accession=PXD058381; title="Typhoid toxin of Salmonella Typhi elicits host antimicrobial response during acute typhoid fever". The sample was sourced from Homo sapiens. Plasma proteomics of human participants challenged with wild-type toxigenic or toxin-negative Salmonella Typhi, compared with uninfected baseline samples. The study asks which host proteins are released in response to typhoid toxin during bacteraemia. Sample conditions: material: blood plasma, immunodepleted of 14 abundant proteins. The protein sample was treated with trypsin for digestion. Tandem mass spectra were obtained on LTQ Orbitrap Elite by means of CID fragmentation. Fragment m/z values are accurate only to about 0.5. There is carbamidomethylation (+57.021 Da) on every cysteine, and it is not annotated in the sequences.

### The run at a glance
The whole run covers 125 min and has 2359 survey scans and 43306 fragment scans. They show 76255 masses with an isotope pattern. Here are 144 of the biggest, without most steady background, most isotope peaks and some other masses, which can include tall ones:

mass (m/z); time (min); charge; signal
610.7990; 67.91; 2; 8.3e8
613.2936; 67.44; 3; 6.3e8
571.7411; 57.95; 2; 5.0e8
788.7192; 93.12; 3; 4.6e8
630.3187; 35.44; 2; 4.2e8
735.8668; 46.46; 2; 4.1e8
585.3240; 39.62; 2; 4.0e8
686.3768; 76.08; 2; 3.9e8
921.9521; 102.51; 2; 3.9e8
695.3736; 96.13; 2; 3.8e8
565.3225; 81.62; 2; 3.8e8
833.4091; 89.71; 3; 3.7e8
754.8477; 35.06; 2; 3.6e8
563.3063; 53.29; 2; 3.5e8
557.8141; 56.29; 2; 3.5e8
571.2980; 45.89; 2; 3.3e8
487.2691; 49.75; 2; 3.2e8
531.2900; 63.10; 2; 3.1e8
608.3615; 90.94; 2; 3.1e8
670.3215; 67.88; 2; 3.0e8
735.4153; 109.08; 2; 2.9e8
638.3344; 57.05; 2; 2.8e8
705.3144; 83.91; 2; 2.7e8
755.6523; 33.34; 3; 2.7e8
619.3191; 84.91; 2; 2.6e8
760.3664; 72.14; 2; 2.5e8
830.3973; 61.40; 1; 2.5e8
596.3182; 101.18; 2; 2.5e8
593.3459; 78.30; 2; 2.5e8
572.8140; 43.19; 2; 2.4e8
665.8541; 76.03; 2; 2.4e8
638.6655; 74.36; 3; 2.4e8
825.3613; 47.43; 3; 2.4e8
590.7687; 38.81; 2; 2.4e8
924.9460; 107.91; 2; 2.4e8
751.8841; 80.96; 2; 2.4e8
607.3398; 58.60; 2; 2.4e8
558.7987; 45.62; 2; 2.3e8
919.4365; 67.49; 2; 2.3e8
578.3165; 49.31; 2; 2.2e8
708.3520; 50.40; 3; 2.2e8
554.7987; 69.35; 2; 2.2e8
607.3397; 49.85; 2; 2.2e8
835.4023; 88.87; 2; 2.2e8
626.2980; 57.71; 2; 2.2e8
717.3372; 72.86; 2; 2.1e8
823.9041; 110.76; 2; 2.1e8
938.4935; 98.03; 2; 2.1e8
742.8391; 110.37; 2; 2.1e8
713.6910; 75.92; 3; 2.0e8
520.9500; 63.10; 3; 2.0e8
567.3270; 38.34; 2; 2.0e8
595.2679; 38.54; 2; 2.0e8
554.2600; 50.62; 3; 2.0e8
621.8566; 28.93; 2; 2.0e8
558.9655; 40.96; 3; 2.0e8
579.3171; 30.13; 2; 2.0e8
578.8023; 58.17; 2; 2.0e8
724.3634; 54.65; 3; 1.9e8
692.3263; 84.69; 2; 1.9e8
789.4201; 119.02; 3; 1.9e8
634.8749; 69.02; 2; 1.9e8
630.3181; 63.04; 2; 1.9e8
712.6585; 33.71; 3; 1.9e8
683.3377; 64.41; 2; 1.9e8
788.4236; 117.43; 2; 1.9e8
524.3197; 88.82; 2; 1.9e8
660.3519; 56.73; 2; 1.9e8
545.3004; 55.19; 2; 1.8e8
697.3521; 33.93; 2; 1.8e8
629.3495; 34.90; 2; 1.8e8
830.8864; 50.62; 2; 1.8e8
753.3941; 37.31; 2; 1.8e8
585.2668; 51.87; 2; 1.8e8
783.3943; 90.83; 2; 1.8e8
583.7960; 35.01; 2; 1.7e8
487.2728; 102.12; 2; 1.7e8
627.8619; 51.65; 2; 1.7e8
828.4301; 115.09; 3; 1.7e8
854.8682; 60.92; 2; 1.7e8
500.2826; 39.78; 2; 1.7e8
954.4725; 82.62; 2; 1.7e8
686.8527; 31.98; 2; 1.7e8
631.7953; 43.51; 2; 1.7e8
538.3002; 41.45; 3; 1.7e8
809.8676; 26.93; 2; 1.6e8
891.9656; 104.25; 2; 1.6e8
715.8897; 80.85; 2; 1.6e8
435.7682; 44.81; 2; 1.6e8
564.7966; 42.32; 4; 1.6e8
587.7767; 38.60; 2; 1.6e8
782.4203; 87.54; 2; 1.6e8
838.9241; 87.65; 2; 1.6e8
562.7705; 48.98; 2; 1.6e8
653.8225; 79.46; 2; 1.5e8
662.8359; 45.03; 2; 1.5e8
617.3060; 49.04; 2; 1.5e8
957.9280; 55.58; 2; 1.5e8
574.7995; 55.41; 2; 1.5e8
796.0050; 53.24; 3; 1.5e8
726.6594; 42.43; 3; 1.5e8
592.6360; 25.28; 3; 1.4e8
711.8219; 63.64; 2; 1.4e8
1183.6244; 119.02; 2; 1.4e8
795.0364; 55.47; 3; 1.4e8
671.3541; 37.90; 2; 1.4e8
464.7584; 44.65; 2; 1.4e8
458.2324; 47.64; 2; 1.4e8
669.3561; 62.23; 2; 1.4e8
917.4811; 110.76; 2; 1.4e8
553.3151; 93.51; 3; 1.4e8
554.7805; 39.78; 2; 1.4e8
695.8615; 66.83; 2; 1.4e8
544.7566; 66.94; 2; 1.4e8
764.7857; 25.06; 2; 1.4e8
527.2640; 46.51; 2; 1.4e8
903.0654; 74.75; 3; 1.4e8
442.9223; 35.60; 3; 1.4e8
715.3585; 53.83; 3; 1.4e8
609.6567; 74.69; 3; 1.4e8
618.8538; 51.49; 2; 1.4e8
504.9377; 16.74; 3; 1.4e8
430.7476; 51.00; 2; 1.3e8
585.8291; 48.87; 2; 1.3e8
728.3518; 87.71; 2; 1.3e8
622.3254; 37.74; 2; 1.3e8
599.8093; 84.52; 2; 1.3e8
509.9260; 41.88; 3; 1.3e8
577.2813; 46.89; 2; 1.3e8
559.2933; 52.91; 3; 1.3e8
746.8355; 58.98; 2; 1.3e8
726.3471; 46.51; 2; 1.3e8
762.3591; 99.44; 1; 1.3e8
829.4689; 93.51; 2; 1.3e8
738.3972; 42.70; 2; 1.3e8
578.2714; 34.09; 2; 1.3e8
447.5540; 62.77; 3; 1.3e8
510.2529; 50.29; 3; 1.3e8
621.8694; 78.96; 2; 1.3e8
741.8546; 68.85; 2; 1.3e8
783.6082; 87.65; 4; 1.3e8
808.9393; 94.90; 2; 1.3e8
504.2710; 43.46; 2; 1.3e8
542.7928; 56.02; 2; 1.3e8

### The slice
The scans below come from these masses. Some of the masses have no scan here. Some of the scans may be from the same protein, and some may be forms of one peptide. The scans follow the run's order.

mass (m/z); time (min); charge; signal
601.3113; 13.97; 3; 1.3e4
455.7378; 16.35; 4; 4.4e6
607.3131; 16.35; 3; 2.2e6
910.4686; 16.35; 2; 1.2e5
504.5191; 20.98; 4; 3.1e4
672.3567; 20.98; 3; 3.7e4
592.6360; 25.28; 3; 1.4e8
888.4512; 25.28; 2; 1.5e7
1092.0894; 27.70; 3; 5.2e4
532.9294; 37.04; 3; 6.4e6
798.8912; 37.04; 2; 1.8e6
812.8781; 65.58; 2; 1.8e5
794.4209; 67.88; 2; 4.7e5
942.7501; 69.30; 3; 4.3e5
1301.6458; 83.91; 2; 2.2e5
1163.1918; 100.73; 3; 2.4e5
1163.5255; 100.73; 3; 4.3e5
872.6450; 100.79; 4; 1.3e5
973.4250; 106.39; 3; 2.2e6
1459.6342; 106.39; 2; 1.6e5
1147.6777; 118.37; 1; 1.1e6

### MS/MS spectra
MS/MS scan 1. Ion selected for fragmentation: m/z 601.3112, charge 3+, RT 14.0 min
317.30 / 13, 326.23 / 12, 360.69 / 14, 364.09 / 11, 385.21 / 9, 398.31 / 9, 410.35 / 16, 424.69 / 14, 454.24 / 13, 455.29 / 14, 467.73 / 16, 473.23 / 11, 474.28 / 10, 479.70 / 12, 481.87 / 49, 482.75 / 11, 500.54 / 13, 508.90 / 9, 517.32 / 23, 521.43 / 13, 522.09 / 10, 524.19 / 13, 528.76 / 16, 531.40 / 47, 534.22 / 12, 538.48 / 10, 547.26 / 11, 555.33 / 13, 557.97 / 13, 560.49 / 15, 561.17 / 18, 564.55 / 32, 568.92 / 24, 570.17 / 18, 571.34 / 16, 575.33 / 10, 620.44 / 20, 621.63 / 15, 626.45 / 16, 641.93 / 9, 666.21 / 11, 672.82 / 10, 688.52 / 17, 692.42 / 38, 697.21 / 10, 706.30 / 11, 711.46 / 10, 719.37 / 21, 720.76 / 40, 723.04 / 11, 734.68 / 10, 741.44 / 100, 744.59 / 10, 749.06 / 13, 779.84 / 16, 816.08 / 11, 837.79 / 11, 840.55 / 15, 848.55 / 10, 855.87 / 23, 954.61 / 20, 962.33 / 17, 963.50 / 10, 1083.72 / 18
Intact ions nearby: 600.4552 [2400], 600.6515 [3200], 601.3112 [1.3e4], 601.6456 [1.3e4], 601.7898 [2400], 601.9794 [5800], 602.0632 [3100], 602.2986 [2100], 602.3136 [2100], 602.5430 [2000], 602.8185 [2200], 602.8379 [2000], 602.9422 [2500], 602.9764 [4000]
Sequences that fit:
1. KDGT[-18.0106]HVVENVDATHIGK: toss-up
2. KD[-18.0106]GTHVVENVDATHIGK: long shot
Same sequence; the site is what is uncertain.
From: Coagulation factor XIII A chain (F13A1, P00488), if the peptide is right
Annotation (first sequence): y3 at 317.30, y4 at 454.24, y5 at 555.33, y6 at 626.45, y7 at 741.44, y8 at 840.55, y9 at 954.61, y10 at 1083.72, y16^2 at 837.79, b6 at 620.44, b7 at 719.37, b8 at 848.55, b9^2 at 481.87, b10^2 at 531.40

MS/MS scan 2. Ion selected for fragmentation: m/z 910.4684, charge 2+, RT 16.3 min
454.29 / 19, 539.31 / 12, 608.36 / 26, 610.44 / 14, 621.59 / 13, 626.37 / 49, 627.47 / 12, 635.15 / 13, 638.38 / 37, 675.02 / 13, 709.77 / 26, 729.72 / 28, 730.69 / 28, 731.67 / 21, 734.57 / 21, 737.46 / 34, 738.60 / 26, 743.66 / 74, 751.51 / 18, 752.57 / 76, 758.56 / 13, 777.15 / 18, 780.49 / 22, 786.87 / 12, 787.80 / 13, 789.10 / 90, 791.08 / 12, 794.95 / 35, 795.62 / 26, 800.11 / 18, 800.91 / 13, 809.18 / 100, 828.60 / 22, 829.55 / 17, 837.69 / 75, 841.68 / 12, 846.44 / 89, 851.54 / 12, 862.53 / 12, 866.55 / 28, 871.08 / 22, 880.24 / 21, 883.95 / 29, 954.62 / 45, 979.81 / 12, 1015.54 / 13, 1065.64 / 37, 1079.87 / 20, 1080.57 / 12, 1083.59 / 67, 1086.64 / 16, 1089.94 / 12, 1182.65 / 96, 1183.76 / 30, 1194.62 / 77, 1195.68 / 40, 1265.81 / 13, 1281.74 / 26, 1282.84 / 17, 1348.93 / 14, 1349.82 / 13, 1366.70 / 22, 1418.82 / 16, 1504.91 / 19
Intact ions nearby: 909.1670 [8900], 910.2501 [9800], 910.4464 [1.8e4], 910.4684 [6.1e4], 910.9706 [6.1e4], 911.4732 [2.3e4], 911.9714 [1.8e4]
Sequences that fit:
1. KDGTHVVENVDATHIGK: very likely
From: Coagulation factor XIII A chain (F13A1, P00488)
Annotation: y4 at 454.29, y6 at 626.37, y9 at 954.62, y10 at 1083.59, y11 at 1182.65, y12 at 1281.74, y13 at 1418.82, y15^2 at 789.10, y16^2 at 846.44, b5 at 539.31, b6 at 638.38, b7 at 737.46, b8 at 866.55, b11 at 1194.62, b13 at 1366.70, b14^2 at 752.57, b15^2 at 809.18, y6-H2O at 608.36, a6 at 610.44, b16^2 or y16-H2O^2 at 837.69, y6 isotope at 627.47, y11 isotope at 1183.76, b11 isotope at 1195.68, y12 isotope at 1282.84

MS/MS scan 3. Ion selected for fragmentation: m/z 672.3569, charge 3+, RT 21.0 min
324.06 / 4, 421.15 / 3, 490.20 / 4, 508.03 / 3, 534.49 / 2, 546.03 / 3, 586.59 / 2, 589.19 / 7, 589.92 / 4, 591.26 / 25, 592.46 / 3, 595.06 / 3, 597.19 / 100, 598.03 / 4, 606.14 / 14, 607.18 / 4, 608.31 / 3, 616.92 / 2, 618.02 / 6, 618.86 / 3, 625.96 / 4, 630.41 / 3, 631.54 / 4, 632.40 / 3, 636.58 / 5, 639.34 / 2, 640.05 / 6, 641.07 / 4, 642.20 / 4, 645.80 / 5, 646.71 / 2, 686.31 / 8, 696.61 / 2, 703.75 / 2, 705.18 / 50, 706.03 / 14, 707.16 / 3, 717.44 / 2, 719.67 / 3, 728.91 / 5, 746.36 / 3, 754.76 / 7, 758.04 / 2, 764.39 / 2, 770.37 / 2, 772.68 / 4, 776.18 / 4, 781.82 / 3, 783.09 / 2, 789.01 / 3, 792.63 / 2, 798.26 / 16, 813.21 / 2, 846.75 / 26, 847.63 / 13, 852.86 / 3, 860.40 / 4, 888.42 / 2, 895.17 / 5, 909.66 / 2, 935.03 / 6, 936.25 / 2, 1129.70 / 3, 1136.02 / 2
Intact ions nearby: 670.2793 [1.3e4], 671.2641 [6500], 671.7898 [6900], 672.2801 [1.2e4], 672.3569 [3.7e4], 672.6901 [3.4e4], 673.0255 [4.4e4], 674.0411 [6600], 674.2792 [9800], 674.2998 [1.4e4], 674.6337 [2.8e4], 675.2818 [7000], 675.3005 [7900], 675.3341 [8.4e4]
Sequences that fit:
1. [-17.0265]-QDPPSVVVTSHQAPGEKKK: very likely
From: Zinc-alpha-2-glycoprotein (AZGP1, P25311)
Annotation: y6 at 686.31, y11^2 at 606.14, y13^2 at 705.18, y16^2 at 846.75, y17^3 at 597.19, b3 at 324.06, b4 at 421.15, b5 at 508.03, b18^2 at 935.03, y17-H2O^3 or y17-NH3^3 at 591.26

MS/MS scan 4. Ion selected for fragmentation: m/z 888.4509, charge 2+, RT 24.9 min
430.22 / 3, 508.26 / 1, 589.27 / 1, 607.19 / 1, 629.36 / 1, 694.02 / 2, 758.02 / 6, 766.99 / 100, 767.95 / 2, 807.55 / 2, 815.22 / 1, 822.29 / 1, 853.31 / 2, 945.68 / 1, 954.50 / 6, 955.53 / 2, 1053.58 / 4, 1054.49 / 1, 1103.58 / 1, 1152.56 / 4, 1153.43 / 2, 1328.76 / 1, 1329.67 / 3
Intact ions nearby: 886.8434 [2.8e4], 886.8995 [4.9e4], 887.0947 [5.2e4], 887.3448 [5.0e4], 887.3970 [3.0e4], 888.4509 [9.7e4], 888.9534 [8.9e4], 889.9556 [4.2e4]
Sequences that fit:
1. QDPPSVVVTSHQAPGEK: very likely
From: Zinc-alpha-2-glycoprotein (AZGP1, P25311)
Annotation: y4 at 430.22, y6 at 629.36, y8 at 853.31, y9 at 954.50, y10 at 1053.58, y11 at 1152.56, y15^2 at 766.99, y15-H2O^2 at 758.02, b13-NH3 at 1329.67, y9 isotope at 955.53, y10 isotope at 1054.49, y11 isotope at 1153.43

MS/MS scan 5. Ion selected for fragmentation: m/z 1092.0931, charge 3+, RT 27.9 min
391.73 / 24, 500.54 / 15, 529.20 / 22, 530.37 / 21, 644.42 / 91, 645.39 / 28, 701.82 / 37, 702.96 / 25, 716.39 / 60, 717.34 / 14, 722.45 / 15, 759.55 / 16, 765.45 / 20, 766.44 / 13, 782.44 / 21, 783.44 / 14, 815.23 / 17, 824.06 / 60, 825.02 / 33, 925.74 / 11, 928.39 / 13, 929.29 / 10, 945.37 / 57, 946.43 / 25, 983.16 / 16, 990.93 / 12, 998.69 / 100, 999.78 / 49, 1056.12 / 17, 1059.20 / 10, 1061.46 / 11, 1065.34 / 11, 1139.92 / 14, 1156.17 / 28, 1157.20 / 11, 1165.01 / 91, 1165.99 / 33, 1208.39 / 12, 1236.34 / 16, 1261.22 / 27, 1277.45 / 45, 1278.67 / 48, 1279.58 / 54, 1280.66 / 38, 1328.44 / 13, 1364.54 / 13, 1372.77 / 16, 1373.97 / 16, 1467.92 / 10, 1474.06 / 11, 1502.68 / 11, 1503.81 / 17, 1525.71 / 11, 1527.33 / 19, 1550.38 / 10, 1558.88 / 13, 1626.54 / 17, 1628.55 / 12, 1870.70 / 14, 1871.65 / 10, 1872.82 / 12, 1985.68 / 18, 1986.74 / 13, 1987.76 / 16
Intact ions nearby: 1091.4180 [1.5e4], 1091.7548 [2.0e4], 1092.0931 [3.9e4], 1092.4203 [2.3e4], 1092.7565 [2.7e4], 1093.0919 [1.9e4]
Sequences that fit: unidentified

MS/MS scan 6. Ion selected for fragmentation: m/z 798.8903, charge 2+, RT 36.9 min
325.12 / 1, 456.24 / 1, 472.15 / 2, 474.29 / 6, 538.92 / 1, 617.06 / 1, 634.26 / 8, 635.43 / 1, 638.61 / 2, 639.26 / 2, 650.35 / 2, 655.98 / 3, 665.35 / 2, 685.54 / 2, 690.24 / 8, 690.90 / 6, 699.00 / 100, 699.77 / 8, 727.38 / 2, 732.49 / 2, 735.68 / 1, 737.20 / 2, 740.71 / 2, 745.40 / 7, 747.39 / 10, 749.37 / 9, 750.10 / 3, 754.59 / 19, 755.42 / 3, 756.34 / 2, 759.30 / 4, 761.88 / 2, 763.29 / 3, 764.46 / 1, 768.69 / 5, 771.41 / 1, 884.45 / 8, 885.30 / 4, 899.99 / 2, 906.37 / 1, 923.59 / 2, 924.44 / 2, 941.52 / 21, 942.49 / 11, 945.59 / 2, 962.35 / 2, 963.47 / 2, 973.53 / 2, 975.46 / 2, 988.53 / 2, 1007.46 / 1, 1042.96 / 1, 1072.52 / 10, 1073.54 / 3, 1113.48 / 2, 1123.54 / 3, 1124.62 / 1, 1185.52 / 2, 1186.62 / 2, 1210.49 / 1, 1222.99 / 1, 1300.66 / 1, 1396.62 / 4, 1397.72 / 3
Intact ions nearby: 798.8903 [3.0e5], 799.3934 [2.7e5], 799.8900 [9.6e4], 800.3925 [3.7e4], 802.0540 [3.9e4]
Sequences that fit:
1. VTPNLMGHLCGNQR: very likely
From: Extracellular matrix protein 1 (ECM1, Q16610)
Annotation: y4 at 474.29, y5 at 634.26, y6 at 747.39, y7 at 884.45, y8 at 941.52, y9 at 1072.52, y10 at 1185.52, y11^2 at 650.35, y12 at 1396.62, y12^2 at 699.00, y13^2 at 749.37, b9 at 963.47, b10 at 1123.54, y8-NH3 at 924.44, y5 isotope at 635.43, y7 isotope at 885.30, y8 isotope at 942.49, y9 isotope at 1073.54, b10 isotope at 1124.62, y10 isotope at 1186.62, y12 isotope at 1397.72

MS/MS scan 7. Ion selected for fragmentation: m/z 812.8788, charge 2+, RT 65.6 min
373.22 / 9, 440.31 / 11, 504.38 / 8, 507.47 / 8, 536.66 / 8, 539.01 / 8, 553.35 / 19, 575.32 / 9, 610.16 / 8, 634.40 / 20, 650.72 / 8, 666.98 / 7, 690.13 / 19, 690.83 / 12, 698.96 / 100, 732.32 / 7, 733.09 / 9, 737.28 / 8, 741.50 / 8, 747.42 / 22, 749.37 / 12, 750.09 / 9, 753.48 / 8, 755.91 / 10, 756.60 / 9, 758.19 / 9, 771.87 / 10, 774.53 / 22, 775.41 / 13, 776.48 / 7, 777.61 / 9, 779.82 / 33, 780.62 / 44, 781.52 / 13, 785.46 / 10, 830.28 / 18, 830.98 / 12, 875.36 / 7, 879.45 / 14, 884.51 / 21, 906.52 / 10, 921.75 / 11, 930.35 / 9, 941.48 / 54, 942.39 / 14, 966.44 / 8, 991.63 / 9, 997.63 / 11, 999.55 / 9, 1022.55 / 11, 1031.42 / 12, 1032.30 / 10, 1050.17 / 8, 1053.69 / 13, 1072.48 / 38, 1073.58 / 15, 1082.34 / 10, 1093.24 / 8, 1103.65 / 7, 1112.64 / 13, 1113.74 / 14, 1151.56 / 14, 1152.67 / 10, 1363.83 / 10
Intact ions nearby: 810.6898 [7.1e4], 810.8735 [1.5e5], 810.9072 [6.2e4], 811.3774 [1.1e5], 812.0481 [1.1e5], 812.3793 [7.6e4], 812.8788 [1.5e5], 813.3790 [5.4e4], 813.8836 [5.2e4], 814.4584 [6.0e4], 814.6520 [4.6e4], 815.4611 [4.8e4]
Compared with scan 6, the neutral mass is about 27.98 Da heavier. Shared peaks include scan 6's y5, y6, y7, y8, y9, y12^2 and y13^2. Shifted by that mass: scan 6's b9 to 991.63, b10 to 1151.56.
Sequences that fit:
1. [+27.9949]-VTPNLMGHLCGNQR: very likely
From: Extracellular matrix protein 1 (ECM1, Q16610)
Annotation: y5 at 634.40, y6 at 747.42, y7 at 884.51, y8 at 941.48, y9 at 1072.48, y9^2 at 536.66, y12^2 at 698.96, y13^2 at 749.37, b4 at 440.31, b5 at 553.35, b7 at 741.50, b9 at 991.63, b10 at 1151.56, y8 isotope at 942.39, y9 isotope at 1073.58, b10 isotope at 1152.67

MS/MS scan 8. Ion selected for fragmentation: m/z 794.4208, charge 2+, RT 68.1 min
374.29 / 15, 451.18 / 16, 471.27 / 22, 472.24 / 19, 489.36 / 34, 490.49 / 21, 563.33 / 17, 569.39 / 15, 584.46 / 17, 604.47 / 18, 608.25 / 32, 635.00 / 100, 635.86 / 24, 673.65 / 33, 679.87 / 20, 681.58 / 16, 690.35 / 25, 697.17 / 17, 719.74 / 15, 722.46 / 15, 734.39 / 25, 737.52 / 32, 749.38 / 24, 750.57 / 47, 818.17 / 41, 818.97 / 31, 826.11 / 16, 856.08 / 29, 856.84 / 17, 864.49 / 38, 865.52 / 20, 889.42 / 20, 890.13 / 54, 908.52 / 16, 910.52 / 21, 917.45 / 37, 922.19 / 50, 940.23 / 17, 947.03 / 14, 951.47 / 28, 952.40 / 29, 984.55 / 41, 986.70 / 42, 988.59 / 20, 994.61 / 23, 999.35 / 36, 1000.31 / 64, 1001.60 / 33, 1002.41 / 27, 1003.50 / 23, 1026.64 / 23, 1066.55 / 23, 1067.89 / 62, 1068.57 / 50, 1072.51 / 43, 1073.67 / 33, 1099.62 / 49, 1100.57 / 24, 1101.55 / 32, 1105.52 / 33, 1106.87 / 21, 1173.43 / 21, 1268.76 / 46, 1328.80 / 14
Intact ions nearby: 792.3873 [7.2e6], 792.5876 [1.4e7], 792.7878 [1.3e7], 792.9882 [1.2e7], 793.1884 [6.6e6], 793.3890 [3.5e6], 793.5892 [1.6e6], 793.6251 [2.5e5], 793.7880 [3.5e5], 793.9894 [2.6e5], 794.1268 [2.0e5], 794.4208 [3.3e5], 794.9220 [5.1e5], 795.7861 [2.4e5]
Sequences that fit:
1. K[+27.9949]YPVAHFIDQTLK: likely
2. [+27.9949]-KYPVAHFIDQTLK: long shot
Same sequence; the site is what is uncertain.
From: Plasma protease C1 inhibitor (SERPING1, P05155)
Annotation (first sequence): y4 at 489.36, y5 at 604.47, y7 at 864.49, y8 at 1001.60, y9 at 1072.51, y11 at 1268.76, y11^2 at 635.00, b8 at 984.55, b9 at 1099.62, b11 at 1328.80, b5-H2O at 569.39, y7 isotope at 865.52, y9 isotope at 1073.67, b9 isotope at 1100.57

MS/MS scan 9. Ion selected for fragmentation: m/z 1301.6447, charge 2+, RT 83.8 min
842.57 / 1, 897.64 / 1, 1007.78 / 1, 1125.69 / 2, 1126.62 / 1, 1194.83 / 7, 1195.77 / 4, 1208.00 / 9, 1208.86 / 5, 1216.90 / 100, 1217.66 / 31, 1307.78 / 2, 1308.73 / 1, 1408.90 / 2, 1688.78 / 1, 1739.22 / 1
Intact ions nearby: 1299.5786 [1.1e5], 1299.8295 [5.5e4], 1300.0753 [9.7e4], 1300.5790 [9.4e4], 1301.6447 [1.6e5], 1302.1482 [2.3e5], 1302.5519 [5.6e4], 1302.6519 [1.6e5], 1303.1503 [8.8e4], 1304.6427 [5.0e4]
Sequences that fit:
1. AVPPNNSNAAEDDLPTVELQGVVPR: toss-up
From: Coagulation factor XIII A chain (F13A1, P00488), if the peptide is right
Annotation: y8 at 897.64, y11 at 1194.83, y12 at 1307.78, y23^2 at 1216.90, b14 at 1408.90, y23-H2O^2 at 1208.00, y11 isotope at 1195.77, y12 isotope at 1308.73

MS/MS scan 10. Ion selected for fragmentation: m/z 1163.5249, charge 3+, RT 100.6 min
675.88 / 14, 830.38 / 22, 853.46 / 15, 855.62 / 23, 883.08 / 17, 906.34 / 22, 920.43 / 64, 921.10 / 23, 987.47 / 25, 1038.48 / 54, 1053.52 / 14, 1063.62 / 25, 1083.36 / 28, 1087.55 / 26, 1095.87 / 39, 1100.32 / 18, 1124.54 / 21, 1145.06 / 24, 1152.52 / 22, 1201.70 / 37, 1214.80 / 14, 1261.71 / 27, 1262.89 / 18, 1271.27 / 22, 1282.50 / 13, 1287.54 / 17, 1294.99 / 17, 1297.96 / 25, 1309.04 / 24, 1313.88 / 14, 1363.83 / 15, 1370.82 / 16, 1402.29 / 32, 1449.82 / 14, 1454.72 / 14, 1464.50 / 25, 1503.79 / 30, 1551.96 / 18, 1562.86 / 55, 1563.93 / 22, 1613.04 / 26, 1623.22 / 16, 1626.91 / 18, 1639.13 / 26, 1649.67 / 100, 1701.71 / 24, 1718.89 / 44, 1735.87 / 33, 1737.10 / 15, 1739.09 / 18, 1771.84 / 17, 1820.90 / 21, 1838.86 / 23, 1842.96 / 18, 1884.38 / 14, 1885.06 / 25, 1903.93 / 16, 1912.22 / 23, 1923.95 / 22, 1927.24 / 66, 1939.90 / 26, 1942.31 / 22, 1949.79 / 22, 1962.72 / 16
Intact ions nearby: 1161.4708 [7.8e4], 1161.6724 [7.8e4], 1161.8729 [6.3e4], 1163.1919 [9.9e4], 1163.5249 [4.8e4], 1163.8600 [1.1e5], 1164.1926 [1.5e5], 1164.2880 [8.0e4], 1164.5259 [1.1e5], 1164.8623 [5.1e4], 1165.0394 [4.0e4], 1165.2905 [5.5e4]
Sequences that fit:
1. NIWRDPALCCYLSPGDEQVNCFN[+0.9840]INYLR: toss-up
2. NIWRDPALCCYLSPGDEQVNCFNIN[+0.9840]YLR: long shot
Same sequence; the site is what is uncertain.
From: Extracellular matrix protein 1 (ECM1, Q16610), if the peptide is right
Annotation (first sequence): y9 at 1214.80, y10 at 1313.88, y15^2 at 920.43, y16 at 1927.24, y23^2 at 1402.29, b7 at 853.46, b11 at 1449.82, b12 at 1562.86, b13 at 1649.67, b12 isotope at 1563.93

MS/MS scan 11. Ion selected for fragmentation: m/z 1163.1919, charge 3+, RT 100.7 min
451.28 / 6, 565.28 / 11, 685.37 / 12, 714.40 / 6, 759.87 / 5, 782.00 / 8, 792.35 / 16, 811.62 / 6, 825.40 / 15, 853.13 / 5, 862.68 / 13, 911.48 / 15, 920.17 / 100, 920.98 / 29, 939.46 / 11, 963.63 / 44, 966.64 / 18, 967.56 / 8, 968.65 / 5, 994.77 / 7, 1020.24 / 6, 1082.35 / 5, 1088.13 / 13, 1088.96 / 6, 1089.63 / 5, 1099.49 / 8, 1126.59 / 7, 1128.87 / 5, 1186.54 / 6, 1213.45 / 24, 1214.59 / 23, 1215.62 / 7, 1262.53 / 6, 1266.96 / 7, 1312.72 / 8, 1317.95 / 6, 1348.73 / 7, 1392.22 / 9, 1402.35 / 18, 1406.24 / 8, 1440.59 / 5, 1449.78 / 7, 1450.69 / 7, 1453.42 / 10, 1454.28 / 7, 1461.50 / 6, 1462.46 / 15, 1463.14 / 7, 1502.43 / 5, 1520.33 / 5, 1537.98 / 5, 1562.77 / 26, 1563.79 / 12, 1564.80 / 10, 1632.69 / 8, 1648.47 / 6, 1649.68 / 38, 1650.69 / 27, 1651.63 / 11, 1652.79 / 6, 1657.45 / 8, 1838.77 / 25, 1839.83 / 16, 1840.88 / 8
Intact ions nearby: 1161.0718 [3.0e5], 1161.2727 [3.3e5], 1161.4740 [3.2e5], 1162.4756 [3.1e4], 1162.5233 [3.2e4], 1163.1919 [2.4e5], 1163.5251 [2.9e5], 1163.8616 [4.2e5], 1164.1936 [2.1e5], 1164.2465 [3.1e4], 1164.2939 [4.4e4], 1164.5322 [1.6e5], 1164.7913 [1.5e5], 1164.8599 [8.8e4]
Sequences that fit:
1. NIWRDPALCCYLSPGDEQVNCFNINYLR: near certain
From: Extracellular matrix protein 1 (ECM1, Q16610)
Annotation: y3 at 451.28, y4 at 565.28, y6 at 792.35, y7 at 939.46, y8 at 1099.49, y9 at 1213.45, y10 at 1312.72, y11 at 1440.59, y15 at 1838.77, y15^2 at 920.17, y16^2 at 963.63, y17^2 at 1020.24, y21^2 at 1317.95, y23^2 at 1402.35, b5 at 685.37, b9 at 1126.59, b12 at 1562.77, b12^2 at 782.00, b13 at 1649.68, b22^2 at 1348.73, b24^2 at 1462.46, b27^2 at 1657.45, b13-NH3 at 1632.69, b13^2 or a7 at 825.40, b24-H2O^2 or b24-NH3^2 at 1453.42, y9 isotope at 1214.59, b12 isotope at 1563.79, b13 isotope at 1650.69, y15 isotope at 1839.83

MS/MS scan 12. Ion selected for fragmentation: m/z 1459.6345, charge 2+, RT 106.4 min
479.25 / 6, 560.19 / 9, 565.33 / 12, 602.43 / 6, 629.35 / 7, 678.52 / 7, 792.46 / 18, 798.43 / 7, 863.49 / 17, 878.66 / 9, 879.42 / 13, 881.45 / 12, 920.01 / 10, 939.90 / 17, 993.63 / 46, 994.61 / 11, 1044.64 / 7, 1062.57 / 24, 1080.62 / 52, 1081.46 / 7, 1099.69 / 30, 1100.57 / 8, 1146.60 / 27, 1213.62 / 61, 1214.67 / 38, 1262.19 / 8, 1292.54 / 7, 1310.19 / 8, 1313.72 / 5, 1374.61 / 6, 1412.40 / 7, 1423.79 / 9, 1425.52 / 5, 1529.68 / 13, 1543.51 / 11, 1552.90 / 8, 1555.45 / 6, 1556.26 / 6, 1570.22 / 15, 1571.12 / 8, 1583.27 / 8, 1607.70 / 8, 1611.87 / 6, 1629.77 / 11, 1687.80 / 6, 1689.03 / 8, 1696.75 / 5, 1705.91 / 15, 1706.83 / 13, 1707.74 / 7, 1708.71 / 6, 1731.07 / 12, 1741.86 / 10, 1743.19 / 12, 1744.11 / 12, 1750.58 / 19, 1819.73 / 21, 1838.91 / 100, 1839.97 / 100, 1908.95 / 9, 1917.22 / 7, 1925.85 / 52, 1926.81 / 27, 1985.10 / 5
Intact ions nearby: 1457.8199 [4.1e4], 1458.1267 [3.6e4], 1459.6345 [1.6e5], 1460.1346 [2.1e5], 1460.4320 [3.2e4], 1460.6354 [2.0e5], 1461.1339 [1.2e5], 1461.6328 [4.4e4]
Against scan 11, this peptide measures about 569.30 Da lighter. Recurring here: scan 11's y4, y6, y8, y9, y15 and y15^2. Moved by the same mass: that scan's b12 to 993.63 (b8 here), b13 to 1080.62 (b9 here).
Sequences that fit:
1. DPALCCYLSPGDEQVNCFNINYLR: very likely
From: Extracellular matrix protein 1 (ECM1, Q16610)
Annotation: y4 at 565.33, y5 at 678.52, y6 at 792.46, y8 at 1099.69, y9 at 1213.62, y14 at 1741.86, y15 at 1838.91, y15^2 at 920.01, y16 at 1925.85, b8 at 993.63, b9 at 1080.62, b15 at 1705.91, b16 at 1819.73, y11-NH3 at 1423.79, y12-NH3 at 1552.90, y16-NH3 at 1908.95, b9-H2O at 1062.57, b15-H2O at 1687.80, b8 isotope at 994.61, b9 isotope at 1081.46, y8 isotope at 1100.57, y9 isotope at 1214.67, b15 isotope at 1706.83, y15 isotope at 1839.97, y16 isotope at 1926.81

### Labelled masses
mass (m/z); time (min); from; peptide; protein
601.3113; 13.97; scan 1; KDGT[-18.0106]HVVENVDATHIGK (uncertain); F13A1, if the peptide is right
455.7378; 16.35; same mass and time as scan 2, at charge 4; KDGTHVVENVDATHIGK; F13A1
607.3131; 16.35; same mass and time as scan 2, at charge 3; KDGTHVVENVDATHIGK; F13A1
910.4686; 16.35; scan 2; KDGTHVVENVDATHIGK; F13A1
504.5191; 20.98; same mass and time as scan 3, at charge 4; [-17.0265]-QDPPSVVVTSHQAPGEKKK; AZGP1
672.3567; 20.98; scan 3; [-17.0265]-QDPPSVVVTSHQAPGEKKK; AZGP1
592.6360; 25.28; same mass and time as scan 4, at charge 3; QDPPSVVVTSHQAPGEK; AZGP1
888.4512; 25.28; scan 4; QDPPSVVVTSHQAPGEK; AZGP1
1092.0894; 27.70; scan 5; unassigned; -
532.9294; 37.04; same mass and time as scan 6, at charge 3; VTPNLMGHLCGNQR; ECM1
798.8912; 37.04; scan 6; VTPNLMGHLCGNQR; ECM1
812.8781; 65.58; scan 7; [+27.9949]-VTPNLMGHLCGNQR; ECM1
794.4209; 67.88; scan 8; K[+27.9949]YPVAHFIDQTLK (site uncertain); SERPING1
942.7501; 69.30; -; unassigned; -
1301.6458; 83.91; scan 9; AVPPNNSNAAEDDLPTVELQGVVPR (uncertain); F13A1, if the peptide is right
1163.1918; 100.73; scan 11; NIWRDPALCCYLSPGDEQVNCFNINYLR; ECM1
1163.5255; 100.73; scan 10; NIWRDPALCCYLSPGDEQVNCFN[+0.9840]INYLR (only a guess); ECM1, if the peptide is right
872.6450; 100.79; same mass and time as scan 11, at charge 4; NIWRDPALCCYLSPGDEQVNCFNINYLR; ECM1
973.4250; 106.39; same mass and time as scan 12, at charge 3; DPALCCYLSPGDEQVNCFNINYLR; ECM1
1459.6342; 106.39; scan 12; DPALCCYLSPGDEQVNCFNINYLR; ECM1
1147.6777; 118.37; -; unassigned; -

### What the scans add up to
- Scans 3 and 4: 2 peptides of Zinc-alpha-2-glycoprotein (AZGP1, P25311). These scans cover residues 204-222 of its 298 residues.
- Scans 6, 7, 11 and 12: 3 peptides of Extracellular matrix protein 1 (ECM1, Q16610). These scans cover residues 417-430 and 478-505 of its 540 residues. Scan 10 may belong here too.